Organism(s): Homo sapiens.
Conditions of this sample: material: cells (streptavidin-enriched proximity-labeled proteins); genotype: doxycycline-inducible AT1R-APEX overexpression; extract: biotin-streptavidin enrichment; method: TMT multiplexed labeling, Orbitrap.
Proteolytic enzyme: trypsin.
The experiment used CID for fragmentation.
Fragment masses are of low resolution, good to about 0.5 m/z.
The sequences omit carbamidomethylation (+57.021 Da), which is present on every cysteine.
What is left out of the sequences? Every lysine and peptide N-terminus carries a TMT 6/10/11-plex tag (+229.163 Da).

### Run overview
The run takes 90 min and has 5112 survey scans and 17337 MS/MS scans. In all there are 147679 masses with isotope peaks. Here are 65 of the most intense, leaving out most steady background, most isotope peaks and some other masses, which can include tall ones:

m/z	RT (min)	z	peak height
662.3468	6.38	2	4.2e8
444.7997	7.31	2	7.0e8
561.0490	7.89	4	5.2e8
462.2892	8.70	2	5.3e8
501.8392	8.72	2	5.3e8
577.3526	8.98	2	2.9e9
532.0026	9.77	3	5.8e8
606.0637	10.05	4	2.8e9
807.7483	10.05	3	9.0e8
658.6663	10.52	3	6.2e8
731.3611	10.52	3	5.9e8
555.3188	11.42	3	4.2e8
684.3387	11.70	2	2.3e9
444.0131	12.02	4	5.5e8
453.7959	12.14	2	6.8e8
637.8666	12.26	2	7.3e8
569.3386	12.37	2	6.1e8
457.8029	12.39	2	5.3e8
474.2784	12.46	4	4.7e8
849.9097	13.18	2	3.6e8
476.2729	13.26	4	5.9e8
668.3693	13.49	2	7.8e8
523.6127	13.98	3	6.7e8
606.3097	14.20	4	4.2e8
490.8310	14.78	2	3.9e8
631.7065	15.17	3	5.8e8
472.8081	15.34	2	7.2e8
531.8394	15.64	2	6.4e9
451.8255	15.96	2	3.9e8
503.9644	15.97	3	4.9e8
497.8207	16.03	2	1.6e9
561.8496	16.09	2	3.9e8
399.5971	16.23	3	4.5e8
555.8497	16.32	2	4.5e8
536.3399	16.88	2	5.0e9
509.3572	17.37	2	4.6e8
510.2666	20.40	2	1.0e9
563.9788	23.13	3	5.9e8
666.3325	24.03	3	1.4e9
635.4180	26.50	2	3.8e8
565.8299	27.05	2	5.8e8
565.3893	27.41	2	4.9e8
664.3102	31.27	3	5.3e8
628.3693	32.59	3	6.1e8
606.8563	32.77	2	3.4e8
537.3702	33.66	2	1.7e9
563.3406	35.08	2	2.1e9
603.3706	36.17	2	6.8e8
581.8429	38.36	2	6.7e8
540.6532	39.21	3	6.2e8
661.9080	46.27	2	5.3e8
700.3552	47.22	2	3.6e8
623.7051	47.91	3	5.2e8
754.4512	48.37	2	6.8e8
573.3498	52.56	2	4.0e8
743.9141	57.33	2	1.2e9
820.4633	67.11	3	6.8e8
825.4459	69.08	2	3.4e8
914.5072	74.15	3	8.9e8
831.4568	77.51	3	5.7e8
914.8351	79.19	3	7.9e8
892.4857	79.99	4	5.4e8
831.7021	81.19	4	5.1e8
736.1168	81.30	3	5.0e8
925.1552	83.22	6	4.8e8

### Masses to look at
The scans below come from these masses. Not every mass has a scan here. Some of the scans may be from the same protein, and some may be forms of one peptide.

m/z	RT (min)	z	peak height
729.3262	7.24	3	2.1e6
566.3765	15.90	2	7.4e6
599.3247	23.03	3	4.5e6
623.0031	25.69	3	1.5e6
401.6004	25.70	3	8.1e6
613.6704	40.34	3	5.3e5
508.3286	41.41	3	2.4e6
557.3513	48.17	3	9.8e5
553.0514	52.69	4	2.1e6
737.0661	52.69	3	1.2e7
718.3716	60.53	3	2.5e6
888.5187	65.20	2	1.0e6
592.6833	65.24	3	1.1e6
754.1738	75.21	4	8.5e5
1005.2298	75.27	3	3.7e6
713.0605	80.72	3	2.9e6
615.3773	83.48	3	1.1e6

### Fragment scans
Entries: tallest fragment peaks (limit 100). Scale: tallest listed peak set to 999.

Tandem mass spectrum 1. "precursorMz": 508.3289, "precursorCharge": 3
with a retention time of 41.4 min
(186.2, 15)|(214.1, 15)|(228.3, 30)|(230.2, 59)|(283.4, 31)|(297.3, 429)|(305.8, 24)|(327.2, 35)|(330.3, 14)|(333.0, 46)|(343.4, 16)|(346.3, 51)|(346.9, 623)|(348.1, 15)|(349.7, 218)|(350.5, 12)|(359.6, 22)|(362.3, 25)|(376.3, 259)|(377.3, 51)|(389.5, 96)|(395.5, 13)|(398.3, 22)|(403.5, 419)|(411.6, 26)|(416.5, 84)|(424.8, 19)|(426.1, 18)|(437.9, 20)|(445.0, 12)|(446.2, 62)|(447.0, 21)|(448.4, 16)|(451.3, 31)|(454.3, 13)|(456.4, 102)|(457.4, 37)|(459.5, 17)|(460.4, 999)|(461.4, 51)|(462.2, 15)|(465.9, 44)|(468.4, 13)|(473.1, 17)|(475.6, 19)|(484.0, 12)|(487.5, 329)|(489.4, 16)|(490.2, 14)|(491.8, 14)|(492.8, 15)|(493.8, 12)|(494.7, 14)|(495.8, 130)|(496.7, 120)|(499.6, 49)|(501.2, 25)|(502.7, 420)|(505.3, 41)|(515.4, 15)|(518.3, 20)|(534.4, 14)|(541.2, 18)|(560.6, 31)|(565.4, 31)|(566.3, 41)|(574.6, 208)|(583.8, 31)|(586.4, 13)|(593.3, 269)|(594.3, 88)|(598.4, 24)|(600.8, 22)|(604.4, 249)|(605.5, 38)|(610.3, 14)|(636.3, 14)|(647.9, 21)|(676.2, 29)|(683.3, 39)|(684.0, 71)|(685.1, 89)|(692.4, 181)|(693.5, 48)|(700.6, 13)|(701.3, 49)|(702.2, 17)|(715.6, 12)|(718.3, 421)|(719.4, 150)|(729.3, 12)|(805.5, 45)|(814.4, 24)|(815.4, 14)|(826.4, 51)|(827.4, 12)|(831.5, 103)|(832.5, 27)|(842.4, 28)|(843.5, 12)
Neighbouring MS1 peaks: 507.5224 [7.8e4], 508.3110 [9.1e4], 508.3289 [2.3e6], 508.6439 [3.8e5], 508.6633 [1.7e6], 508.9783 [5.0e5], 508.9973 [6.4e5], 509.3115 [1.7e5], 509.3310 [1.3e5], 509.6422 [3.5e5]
Interpreted peaks:
297.3,b3++
346.9,b4++
376.3,y1+
377.3,y1+ M+1
403.5,b5++
416.5,y5++
456.4,b2+
457.4,b2+ M+1
460.4,b6++
465.9,y6++
502.7,parent-H2O+++
505.3,y2+
574.6,b8++
593.3,b3+
594.3,b3+ M+1
604.4,y3+
605.5,y3+ M+1
692.4,b4+
693.5,b4+ M+1
718.3,y4+
719.4,y4+ M+1
805.5,b5+
831.5,y5+
832.5,y5+ M+1
Leading candidate: LIHVLNVEK
Reliability: firm, 99%
From: WD repeat-containing protein 62 (WDR62, O43379)

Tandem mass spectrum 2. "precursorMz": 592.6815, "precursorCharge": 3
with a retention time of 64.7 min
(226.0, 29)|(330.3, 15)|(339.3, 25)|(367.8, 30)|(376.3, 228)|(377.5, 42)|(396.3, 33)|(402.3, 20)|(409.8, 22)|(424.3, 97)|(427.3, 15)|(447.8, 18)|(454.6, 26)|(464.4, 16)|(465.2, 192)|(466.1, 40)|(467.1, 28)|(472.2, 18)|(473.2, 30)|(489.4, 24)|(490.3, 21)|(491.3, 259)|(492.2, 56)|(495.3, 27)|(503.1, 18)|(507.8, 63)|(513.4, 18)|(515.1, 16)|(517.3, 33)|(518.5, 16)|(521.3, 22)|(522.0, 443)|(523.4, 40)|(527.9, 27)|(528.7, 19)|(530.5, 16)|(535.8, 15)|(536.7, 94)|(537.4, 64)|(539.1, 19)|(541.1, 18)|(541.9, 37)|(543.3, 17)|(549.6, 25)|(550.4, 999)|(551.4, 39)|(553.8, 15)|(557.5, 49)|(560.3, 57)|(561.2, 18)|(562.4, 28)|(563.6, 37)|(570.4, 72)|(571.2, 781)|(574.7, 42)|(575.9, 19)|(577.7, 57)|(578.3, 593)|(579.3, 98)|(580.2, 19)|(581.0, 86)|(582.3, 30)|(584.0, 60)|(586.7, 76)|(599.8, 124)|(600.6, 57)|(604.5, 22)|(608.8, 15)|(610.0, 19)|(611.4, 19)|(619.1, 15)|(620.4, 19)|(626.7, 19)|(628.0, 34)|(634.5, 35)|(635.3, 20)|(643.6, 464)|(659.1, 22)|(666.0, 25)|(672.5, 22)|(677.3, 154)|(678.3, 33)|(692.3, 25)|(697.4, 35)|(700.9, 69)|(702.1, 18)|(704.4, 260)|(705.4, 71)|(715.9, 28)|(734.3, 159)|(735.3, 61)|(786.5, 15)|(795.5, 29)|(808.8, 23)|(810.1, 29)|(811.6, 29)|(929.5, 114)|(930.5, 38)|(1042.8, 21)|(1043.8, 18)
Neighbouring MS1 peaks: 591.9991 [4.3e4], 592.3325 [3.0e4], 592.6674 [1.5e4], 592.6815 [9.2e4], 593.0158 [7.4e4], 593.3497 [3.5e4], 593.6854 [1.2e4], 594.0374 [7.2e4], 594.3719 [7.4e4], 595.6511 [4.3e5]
Interpreted peaks:
376.3,y1+
424.3,y6++
465.2,b6++
473.2,y2-H2O+
491.3,y2+
492.2,y2+ M+1
522.0,b7++
536.7,y8++
550.4,b8++
560.3,y3-H2O+
561.2,y3-H2O+ M+1
578.3,y3+
579.3,y3+ M+1
599.8,b9++
643.6,b10++
677.3,y4+
678.3,y4+ M+1
704.4,b4+
705.4,b4+ M+1
734.3,y5+
735.3,y5+ M+1
929.5,b6+
930.5,b6+ M+1
Leading candidate: FVDIPQLGVSDK
Reliability: firm, 99%
From: Cordon-bleu protein-like 1 (COBLL1, Q53SF7)

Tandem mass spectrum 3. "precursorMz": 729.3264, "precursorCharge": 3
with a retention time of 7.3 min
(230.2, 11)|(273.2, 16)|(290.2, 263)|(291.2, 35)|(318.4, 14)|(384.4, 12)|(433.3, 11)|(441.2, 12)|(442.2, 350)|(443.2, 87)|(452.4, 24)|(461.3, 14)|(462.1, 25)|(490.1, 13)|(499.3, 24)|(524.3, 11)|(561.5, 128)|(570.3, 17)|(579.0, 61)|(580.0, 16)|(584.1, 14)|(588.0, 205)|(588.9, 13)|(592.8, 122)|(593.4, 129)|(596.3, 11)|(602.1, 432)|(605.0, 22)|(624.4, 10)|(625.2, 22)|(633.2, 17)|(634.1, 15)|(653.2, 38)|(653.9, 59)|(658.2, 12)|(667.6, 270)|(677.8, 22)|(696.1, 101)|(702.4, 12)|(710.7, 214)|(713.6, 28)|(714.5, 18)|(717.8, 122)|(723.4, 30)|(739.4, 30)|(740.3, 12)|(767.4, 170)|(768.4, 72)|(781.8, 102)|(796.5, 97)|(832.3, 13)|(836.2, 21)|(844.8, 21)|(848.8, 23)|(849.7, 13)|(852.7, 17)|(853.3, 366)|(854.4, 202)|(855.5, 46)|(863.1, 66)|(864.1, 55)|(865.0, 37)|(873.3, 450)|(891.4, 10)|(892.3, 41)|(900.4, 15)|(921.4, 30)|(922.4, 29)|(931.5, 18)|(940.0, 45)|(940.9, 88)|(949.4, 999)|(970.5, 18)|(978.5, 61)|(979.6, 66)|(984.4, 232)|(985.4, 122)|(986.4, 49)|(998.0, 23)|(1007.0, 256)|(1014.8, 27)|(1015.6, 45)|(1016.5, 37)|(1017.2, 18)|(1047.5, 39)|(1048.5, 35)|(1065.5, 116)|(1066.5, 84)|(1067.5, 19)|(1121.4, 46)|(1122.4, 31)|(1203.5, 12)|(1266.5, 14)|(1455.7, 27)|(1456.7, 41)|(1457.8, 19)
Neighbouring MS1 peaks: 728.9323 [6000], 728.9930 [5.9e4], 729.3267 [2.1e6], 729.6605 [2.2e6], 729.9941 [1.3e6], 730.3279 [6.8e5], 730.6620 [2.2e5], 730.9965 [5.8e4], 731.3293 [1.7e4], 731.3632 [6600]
Interpreted peaks:
290.2,y2+
442.2,b2+
443.2,b2+ M+1
462.1,y4+
499.3,b3+
561.5,y10++
592.8,b12-H2O++
602.1,b12++
605.0,y11++
625.2,y5+
667.6,b13++
696.1,b14++
710.7,y14++
767.4,b7+ or y16++
781.8,b16++
844.8,y18++
853.3,y8+
854.4,y8+ M+1
863.1,b17++
873.3,y19++
921.4,b9+
940.0,b19-H2O++
978.5,b10+
984.4,y9+
985.4,y9+ M+1
1047.5,b11-H2O+
1065.5,b11+
1066.5,b11+ M+1
1121.4,y10+
1122.4,y10+ M+1
Leading candidate: PDGPGGGPGGSHMGGNYGDDR
Reliability: good, 90%
From: RNA-binding protein FUS (FUS, P35637)

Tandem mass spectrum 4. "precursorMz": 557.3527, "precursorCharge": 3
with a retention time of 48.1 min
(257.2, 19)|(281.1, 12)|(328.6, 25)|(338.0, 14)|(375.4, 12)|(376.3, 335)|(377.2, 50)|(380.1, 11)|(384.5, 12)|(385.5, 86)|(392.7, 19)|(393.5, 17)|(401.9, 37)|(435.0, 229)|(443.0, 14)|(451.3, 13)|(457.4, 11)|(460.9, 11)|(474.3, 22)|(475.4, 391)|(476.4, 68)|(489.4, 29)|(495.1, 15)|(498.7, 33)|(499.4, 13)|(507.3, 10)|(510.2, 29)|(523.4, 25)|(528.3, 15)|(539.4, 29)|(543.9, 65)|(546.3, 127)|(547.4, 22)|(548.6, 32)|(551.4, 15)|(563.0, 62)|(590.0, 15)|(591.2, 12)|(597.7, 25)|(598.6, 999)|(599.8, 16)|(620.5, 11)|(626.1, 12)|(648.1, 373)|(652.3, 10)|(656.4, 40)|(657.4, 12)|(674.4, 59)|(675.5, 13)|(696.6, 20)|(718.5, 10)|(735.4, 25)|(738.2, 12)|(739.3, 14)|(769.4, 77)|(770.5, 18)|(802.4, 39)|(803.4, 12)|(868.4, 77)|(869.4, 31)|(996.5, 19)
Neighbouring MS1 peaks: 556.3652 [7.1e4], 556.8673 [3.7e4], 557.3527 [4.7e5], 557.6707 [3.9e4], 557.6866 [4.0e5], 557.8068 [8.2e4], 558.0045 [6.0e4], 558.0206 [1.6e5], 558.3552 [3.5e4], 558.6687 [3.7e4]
Interpreted peaks:
376.3,y1+
377.2,y1+ M+1
385.5,b5++
401.9,y5++
435.0,b6++
475.4,y2+
476.4,y2+ M+1
510.2,b3-H2O+
546.3,y3+
547.4,y3+ M+1
598.6,b9++
648.1,b10++
674.4,y4+
675.5,y4+ M+1
769.4,b5+
770.5,b5+ M+1
802.4,y5+
803.4,y5+ M+1
868.4,b6+
869.4,b6+ M+1
Leading candidate: NAIQIVQQAVK
Reliability: firm, 99%
From: Kinesin-like protein KIF14 (KIF14, Q15058)

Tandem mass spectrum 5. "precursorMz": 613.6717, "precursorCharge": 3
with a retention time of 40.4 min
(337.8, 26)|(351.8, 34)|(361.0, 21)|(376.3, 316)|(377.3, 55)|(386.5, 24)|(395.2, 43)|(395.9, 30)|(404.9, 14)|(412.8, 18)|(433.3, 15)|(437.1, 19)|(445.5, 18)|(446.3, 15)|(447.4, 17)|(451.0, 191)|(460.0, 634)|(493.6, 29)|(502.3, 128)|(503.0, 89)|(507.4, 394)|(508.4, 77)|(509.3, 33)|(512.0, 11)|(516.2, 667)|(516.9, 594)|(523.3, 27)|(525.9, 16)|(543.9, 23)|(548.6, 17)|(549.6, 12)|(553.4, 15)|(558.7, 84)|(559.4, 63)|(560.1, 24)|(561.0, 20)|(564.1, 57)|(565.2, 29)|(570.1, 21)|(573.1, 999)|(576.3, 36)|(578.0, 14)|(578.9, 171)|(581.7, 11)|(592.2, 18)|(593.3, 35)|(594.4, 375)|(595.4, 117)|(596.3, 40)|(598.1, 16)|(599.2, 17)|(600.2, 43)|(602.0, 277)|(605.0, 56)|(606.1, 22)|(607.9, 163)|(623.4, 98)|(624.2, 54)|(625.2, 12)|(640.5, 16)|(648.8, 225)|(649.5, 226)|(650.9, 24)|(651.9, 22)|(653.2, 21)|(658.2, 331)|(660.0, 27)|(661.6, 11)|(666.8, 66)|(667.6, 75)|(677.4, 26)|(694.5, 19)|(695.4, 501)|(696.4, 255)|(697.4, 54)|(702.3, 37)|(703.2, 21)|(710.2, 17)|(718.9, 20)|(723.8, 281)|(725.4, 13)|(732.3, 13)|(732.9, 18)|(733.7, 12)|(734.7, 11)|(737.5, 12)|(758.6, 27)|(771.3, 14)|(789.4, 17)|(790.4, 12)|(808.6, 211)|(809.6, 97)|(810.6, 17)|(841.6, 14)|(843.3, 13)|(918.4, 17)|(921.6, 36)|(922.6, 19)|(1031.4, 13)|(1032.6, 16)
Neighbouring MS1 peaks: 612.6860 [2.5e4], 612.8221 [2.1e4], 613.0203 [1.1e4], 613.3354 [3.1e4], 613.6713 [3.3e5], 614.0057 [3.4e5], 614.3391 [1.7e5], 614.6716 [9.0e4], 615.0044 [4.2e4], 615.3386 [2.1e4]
Interpreted peaks:
376.3,y1+
377.3,y1+ M+1
395.2,b5++
451.0,b6-H2O++
460.0,b6++
507.4,y2+
516.2,b7++
573.1,b8++
576.3,y3-H2O+
594.4,y3+
595.4,y3+ M+1
607.9,parent-H2O+++
623.4,b9++
677.4,y4-H2O+
695.4,y4+
696.4,y4+ M+1
808.6,y5+
809.6,y5+ M+1
921.6,y6+
922.6,y6+ M+1
Leading candidate: MFGHSEIITSMK
Reliability: good, 90%
From: WD repeat-containing protein 62 (WDR62, O43379)

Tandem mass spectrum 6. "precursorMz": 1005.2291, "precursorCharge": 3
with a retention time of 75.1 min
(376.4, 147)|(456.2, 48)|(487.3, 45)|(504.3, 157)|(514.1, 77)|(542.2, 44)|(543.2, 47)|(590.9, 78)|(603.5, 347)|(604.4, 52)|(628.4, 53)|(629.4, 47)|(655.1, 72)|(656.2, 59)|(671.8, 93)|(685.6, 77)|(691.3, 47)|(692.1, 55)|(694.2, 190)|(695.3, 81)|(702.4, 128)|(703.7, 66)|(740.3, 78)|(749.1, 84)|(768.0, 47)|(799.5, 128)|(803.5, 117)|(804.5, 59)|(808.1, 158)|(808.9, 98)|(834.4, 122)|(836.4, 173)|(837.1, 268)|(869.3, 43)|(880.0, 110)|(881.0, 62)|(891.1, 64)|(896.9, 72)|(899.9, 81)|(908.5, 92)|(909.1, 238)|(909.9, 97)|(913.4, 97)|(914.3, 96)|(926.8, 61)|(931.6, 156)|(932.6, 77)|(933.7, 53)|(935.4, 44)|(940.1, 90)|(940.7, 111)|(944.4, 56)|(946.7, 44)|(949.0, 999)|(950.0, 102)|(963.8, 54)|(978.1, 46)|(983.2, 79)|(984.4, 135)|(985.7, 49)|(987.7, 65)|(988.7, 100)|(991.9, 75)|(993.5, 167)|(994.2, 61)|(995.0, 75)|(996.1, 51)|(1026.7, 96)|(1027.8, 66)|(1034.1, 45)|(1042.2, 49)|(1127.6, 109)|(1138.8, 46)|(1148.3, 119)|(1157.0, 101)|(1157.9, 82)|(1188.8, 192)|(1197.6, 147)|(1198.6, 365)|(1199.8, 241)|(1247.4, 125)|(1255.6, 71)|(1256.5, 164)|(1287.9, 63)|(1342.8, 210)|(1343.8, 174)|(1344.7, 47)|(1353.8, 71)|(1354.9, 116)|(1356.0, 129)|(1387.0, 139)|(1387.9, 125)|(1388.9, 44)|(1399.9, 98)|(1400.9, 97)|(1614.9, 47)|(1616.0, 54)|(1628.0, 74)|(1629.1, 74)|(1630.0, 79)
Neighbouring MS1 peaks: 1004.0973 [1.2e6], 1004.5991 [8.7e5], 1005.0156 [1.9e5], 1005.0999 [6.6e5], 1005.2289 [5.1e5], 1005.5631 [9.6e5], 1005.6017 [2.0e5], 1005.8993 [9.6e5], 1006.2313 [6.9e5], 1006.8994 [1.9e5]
Interpreted peaks:
376.4,y1+
504.3,y2+
603.5,y3+
604.4,y3+ M+1
694.2,y11++
702.4,y4+
749.1,b14++
799.5,b6+
803.5,y5+
804.5,y5+ M+1
808.1,y13++
836.4,y14++
880.0,y15++
908.5,y16++
931.6,y6+
932.6,y6+ M+1
1026.7,b8+
1027.8,b8+ M+1
1127.6,b9+
1157.0,b22++
1188.8,y9+
1198.6,b10+
1342.8,b12+
1343.8,b12+ M+1
1387.0,y11+
1387.9,y11+ M+1
1399.9,b13+
1400.9,b13+ M+1
1614.9,y13+
1616.0,y13+ M+1
1628.0,b15+
1629.1,b15+ M+1
Leading candidate: SLGALQNLTAGSGPMPTSVAQTVVQK
Reliability: firm, 99%
From: Plakophilin-2 (PKP2, Q99959)

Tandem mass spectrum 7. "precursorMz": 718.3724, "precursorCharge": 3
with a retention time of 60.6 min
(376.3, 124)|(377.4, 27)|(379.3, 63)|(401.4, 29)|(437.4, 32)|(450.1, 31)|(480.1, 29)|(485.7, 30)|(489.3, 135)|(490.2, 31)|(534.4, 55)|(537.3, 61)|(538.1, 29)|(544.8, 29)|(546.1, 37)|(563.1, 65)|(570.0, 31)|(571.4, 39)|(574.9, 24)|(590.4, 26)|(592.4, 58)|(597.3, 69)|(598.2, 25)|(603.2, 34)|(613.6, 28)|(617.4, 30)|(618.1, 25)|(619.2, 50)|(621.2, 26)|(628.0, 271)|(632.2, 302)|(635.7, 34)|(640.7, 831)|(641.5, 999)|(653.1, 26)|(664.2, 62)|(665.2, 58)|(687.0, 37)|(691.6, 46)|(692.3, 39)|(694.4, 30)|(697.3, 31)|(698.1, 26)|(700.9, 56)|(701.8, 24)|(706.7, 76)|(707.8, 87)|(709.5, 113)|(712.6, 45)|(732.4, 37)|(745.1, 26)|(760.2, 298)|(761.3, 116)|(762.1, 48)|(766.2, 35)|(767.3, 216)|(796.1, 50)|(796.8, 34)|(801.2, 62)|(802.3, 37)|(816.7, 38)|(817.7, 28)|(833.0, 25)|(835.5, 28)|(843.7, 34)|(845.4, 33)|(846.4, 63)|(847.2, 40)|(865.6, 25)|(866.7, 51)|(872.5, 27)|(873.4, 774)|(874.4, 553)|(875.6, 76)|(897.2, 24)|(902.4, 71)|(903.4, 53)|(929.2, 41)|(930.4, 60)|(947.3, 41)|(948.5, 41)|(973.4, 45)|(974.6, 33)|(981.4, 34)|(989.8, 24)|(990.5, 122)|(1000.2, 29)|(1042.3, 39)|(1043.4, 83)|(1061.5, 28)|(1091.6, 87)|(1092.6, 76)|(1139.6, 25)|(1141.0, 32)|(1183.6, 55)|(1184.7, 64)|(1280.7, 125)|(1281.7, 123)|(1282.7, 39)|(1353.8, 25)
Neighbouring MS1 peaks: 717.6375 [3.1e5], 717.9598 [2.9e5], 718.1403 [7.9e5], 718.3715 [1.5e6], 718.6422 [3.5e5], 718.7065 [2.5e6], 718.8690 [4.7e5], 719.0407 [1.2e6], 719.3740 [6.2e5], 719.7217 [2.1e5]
Interpreted peaks:
563.1,y4+
597.3,b3+
598.2,b3+ M+1
640.7,y11++
664.2,y5+
760.2,b4+
761.3,b4+ M+1
873.4,b5+
874.4,b5+ M+1
902.4,y7+
903.4,y7+ M+1
973.4,y8+
974.6,y8+ M+1
1183.6,y10+
1280.7,y11+
1281.7,y11+ M+1
Leading candidate: GYFYIPPLATHTICDR
Reliability: firm, 99%
From: Membrane cofactor protein (CD46, P15529)

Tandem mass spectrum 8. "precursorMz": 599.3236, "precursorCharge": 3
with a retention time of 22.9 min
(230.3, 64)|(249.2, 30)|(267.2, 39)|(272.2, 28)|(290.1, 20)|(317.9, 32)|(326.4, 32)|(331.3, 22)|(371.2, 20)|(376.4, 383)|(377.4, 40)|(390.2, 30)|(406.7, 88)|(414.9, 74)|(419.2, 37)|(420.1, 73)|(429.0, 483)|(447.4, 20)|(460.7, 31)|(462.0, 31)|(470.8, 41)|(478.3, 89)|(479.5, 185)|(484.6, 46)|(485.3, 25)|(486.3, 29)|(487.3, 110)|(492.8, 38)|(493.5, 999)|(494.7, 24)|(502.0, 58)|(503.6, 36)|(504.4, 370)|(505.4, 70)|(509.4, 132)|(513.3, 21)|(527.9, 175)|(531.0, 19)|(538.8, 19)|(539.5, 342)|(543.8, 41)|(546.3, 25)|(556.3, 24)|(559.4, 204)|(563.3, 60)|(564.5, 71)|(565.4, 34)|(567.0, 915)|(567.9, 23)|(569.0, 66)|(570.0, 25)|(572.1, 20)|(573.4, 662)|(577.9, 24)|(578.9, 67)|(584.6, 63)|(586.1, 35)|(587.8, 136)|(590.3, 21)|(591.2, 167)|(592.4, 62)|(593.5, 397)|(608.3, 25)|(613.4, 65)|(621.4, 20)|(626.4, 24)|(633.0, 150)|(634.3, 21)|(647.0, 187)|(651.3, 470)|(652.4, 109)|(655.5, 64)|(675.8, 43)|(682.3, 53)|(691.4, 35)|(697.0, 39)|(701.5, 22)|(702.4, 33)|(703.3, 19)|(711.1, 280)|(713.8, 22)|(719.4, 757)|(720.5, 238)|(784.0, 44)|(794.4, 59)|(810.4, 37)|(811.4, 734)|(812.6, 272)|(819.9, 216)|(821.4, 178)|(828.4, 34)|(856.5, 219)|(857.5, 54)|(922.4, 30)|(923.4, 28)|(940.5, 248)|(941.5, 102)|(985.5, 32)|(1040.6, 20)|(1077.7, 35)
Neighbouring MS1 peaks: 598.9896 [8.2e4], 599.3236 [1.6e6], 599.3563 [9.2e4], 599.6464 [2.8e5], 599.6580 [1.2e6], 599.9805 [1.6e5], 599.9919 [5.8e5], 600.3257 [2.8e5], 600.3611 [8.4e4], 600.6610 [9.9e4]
Interpreted peaks:
331.3,b1+
376.4,y1+
377.4,y1+ M+1
406.7,y4++
429.0,b5++
470.8,y5++
478.3,b2+
486.3,y2-H2O+
487.3,y2-NH3+
493.5,b6++
504.4,y2+
505.4,y2+ M+1
539.5,y6++
563.3,a3+
573.4,b7++
591.2,b3+
592.4,b3+ M+1
593.5,parent-H2O+++
634.3,y3-NH3+
647.0,b8++
651.3,y3+
652.4,y3+ M+1
711.1,b9++
719.4,b4+
720.5,b4+ M+1
794.4,y4-NH3+
811.4,y4+
812.6,y4+ M+1
856.5,b5+
857.5,b5+ M+1
940.5,y5+
941.5,y5+ M+1
985.5,b6+
Leading candidate: TFIQHECFQK
Reliability: firm, 99%
From: Plakophilin-2 (PKP2, Q99959)

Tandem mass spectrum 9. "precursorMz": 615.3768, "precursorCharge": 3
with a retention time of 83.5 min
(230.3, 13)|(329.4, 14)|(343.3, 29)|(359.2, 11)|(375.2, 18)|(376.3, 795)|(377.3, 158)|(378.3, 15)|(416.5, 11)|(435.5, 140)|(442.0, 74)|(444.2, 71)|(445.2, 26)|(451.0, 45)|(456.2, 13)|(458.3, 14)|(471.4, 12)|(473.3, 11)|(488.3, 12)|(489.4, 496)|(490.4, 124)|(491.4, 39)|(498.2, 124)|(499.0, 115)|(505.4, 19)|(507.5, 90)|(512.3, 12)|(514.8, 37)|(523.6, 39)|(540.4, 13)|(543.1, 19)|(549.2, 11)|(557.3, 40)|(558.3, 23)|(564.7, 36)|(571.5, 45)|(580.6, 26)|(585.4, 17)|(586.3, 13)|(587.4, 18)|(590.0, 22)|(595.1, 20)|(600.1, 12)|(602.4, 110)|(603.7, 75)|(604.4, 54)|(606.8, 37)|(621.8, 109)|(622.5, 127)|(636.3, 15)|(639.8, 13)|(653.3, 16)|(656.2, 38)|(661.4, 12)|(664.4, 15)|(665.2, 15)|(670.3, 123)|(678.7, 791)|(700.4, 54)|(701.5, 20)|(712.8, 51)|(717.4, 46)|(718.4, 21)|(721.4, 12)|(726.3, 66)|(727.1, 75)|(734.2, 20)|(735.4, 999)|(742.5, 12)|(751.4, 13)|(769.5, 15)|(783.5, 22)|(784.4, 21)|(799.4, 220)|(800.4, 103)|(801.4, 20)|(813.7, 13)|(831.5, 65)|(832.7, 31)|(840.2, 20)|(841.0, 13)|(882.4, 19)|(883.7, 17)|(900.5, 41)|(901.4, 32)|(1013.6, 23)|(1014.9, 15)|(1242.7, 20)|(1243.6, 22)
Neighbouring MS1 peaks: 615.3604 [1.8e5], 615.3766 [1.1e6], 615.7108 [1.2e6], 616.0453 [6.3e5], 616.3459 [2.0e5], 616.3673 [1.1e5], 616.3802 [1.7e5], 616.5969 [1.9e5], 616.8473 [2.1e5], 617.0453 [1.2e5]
Interpreted peaks:
376.3,y1+
377.3,y1+ M+1
489.4,y2+
490.4,y2+ M+1
498.2,b7-H2O++
507.5,b7++
602.4,y3+
621.8,b9++
678.7,b10++
717.4,y4+
718.4,y4+ M+1
735.4,b11++
799.4,b5+
800.4,b5+ M+1
831.5,y5+
900.5,b6+
1013.6,b7+
Leading candidate: EDILVTLNDLIK
Reliability: firm, 99%
From: Cytoskeleton-associated protein 2 (CKAP2, Q8WWK9)

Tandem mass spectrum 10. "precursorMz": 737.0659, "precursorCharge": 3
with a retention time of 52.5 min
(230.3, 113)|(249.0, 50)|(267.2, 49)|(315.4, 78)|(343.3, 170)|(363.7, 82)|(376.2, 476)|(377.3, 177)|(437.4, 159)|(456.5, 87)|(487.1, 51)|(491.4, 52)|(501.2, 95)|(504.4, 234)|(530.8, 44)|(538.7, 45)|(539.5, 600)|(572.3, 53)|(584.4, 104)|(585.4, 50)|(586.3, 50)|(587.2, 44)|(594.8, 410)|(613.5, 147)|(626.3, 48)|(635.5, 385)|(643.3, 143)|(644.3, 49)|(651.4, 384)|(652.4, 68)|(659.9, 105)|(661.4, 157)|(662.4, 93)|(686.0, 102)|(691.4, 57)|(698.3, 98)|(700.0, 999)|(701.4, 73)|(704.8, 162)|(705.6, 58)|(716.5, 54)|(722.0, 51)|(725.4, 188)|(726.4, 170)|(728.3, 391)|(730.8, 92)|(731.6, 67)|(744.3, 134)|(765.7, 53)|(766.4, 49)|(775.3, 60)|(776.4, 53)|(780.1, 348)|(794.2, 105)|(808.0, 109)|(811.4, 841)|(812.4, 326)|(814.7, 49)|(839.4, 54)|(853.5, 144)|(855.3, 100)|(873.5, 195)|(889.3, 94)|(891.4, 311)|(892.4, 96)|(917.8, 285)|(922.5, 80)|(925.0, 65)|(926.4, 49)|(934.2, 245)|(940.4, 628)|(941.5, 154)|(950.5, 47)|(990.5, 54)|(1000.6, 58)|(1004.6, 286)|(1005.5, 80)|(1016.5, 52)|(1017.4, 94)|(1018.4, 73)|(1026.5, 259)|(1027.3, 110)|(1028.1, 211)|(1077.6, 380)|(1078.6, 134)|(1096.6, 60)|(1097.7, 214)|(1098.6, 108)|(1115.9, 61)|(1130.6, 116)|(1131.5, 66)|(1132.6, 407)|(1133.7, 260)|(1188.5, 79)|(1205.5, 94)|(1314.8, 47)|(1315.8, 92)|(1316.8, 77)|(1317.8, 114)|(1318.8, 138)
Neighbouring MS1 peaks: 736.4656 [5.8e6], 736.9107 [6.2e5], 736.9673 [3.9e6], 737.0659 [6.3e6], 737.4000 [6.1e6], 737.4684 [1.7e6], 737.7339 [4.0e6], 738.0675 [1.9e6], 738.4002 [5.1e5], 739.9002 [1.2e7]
Relative to scan 8, the neutral mass is about 413.23 Da heavier. Shared peaks include scan 8's y1+, y2+, y3+, y4+, y5+ and y6++. Shifted by that mass, divided by the ion's charge: that scan's b1+ to 744.3 (b6+ here), b2+ to 891.4 (b7+ here), b3+ to 1004.6 (b8+ here), b4+ to 1132.6 (b9+ here), b5++ to 635.5 (b10++ here).
Interpreted peaks:
343.3,b1+
376.2,y1+
437.4,b7-H2O++
501.2,b3+
504.4,y2+
539.5,y6++
572.3,b4+
635.5,b10++
643.3,b5+
644.3,b5+ M+1
651.4,y3+
652.4,y3+ M+1
659.9,y8++
700.0,b11++
744.3,b6+
780.1,b12++
811.4,y4+
812.4,y4+ M+1
853.5,b13++
855.3,y12++
873.5,b7-H2O+
891.4,b7+
892.4,b7+ M+1
934.2,y14++
940.4,y5+
941.5,y5+ M+1
1004.6,b8+
1005.5,b8+ M+1
1077.6,y6+
1078.6,y6+ M+1
1132.6,b9+
1133.7,b9+ M+1
1188.5,y7-NH3+
1205.5,y7+
1318.8,y8+
Leading candidate: ISAAATFIQHECFQK
Reliability: firm, 99%
From: Plakophilin-2 (PKP2, Q99959)

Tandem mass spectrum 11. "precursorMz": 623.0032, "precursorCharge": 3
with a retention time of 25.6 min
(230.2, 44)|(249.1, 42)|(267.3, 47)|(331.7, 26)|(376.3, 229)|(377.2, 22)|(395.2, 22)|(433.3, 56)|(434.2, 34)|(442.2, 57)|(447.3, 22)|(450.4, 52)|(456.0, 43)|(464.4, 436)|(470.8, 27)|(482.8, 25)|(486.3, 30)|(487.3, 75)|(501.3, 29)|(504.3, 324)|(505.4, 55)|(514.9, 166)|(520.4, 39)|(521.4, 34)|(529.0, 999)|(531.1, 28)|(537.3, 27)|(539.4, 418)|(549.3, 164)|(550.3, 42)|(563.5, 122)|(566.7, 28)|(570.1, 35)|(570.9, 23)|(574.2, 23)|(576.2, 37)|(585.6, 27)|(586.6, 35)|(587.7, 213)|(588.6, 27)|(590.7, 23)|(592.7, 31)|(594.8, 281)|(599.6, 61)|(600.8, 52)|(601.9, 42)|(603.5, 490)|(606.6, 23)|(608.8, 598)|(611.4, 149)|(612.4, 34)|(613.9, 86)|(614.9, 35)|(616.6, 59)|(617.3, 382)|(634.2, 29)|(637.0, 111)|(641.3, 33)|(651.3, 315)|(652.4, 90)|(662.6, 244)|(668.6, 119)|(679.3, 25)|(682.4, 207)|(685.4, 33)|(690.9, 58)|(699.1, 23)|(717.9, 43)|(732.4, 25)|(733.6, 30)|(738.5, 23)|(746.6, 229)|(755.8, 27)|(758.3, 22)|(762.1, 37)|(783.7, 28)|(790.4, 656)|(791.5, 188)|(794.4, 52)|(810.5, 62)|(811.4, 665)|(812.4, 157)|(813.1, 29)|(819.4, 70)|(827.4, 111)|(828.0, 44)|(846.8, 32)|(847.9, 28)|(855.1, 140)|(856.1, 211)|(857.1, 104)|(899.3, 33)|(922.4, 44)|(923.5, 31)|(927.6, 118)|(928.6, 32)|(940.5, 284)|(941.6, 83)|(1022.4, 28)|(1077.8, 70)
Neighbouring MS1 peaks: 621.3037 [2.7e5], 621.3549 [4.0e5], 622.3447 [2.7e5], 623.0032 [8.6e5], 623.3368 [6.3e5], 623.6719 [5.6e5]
Relative to scan 8, this peptide measures about 71.04 Da heavier. The peaks in common include scan 8's y1+, y2+, y3+, y4+, y5+, y5++ and y6++. Moved by the same mass, divided by the ion's charge: that scan's b2+ to 549.3 (b3+ here), b4+ to 790.4 (b5+ here), b5+ to 927.6 (b6+ here), b5++ to 464.4 (b6++ here), b6++ to 529.0 (b7++ here).
Interpreted peaks:
376.3,y1+
377.2,y1+ M+1
464.4,b6++
470.8,y5++
486.3,y2-H2O+
487.3,y2-NH3+
504.3,y2+
505.4,y2+ M+1
529.0,b7++
539.4,y6++
549.3,b3+
550.3,b3+ M+1
603.5,y7++
608.8,b8++
617.3,parent-H2O+++
651.3,y3+
652.4,y3+ M+1
682.4,b9++
746.6,b10++
790.4,b5+
791.5,b5+ M+1
811.4,y4+
812.4,y4+ M+1
927.6,b6+
928.6,b6+ M+1
940.5,y5+
941.6,y5+ M+1
Leading candidate: ATFIQHECFQK
Reliability: firm, 99%
From: Plakophilin-2 (PKP2, Q99959)

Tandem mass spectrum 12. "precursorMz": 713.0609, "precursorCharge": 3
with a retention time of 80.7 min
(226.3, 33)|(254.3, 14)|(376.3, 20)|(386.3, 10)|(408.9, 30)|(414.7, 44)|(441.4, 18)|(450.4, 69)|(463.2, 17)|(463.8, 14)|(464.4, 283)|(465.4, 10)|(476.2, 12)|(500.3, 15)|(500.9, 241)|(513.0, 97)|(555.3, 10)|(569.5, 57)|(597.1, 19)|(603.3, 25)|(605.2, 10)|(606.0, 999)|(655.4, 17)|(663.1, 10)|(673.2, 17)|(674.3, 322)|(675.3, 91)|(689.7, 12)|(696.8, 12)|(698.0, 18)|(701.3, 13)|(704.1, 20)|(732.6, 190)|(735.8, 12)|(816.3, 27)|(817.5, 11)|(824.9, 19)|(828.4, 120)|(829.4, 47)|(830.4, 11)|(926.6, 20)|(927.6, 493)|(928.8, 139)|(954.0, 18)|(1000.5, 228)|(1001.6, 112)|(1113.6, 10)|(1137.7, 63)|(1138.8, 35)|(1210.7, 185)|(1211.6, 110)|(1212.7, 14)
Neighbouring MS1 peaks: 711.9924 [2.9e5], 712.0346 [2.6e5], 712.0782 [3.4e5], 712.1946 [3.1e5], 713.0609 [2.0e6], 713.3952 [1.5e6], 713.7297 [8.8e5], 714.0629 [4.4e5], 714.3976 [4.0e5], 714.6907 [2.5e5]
Interpreted peaks:
408.9,y7++
414.7,b6++
464.4,b7++
500.9,y9++
513.0,b8++
569.5,b9++
603.3,b3+
606.0,y11++
674.3,b4+
675.3,b4+ M+1
732.6,y14++
816.3,y7+
817.5,y7+ M+1
828.4,b6+
829.4,b6+ M+1
927.6,b7+
1000.5,y9+
1001.6,y9+ M+1
1113.6,y10+
1137.7,b9+
1138.8,b9+ M+1
1210.7,y11+
1211.6,y11+ M+1
Leading candidate: YPLAPGVPLPSPQDLMGR
Reliability: firm, 99%
From: 1-phosphatidylinositol 4,5-bisphosphate phosphodiesterase beta-3 (PLCB3, Q01970)

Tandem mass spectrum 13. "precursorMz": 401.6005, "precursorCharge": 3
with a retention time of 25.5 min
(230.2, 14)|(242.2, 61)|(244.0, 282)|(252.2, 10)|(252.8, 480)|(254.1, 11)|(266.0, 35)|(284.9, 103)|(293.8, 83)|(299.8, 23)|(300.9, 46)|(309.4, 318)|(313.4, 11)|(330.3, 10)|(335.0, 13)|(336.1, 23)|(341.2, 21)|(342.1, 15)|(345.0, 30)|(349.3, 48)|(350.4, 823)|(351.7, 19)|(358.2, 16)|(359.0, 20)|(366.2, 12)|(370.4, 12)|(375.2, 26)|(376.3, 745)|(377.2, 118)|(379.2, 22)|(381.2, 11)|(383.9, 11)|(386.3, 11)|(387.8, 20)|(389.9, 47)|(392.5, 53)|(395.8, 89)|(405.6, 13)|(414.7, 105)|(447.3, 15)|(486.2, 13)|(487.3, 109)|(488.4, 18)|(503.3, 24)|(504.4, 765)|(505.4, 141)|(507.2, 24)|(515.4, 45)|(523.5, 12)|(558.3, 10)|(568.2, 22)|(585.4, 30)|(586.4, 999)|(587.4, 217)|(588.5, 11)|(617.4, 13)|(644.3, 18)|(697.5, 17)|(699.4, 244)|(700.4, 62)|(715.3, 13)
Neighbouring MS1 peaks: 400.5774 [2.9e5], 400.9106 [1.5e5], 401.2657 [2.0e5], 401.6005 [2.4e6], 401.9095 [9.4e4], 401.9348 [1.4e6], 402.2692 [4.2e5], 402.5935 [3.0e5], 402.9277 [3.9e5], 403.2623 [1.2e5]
Interpreted peaks:
252.8,y2++
284.9,b4-H2O++
293.8,b4++
309.4,y3++
345.0,y4++
350.4,b5++
376.3,y1+
377.2,y1+ M+1
414.7,b6++
487.3,a3+ or y2-NH3+
504.4,y2+
505.4,y2+ M+1
515.4,b3+
586.4,b4+
587.4,b4+ M+1
699.4,b5+
700.4,b5+ M+1
Leading candidate: LATALQK
Reliability: fair, 70%
From: Isoform 2 of Tropomyosin alpha-3 chain (TPM3, P06753-2) (or a close relative), if the peptide is right

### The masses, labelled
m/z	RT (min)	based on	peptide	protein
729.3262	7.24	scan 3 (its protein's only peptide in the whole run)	PDGPGGGPGGSHMGGNYGDDR	FUS (rests on one peptide)
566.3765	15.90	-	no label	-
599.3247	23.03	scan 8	TFIQHECFQK	PKP2
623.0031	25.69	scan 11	ATFIQHECFQK	PKP2
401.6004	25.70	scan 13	LATALQK (uncertain)	TPM3 (or a close relative), if the peptide is right
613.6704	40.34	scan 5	MFGHSEIITSMK	WDR62
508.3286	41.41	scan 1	LIHVLNVEK	WDR62
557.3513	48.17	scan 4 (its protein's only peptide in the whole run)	NAIQIVQQAVK	KIF14 (rests on one peptide)
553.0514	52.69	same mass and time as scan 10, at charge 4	ISAAATFIQHECFQK	PKP2
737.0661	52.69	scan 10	ISAAATFIQHECFQK	PKP2
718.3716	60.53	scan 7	GYFYIPPLATHTICDR	CD46
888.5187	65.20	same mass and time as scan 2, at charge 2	FVDIPQLGVSDK	COBLL1
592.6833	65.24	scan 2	FVDIPQLGVSDK	COBLL1
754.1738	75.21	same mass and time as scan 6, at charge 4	SLGALQNLTAGSGPMPTSVAQTVVQK	PKP2
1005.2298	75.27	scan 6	SLGALQNLTAGSGPMPTSVAQTVVQK	PKP2
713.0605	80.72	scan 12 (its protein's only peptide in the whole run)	YPLAPGVPLPSPQDLMGR	PLCB3 (rests on one peptide)
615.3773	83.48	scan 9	EDILVTLNDLIK	CKAP2

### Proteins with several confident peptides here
- Scans 1 and 5: 2 peptides of WD repeat-containing protein 62 (WDR62, O43379). These scans cover residues 560-568 and 711-722 of its 1518 residues.
- Scans 6, 8, 10 and 11: 4 peptides of Plakophilin-2 (PKP2, Q99959). These scans cover residues 370-384 and 702-727 of its 881 residues.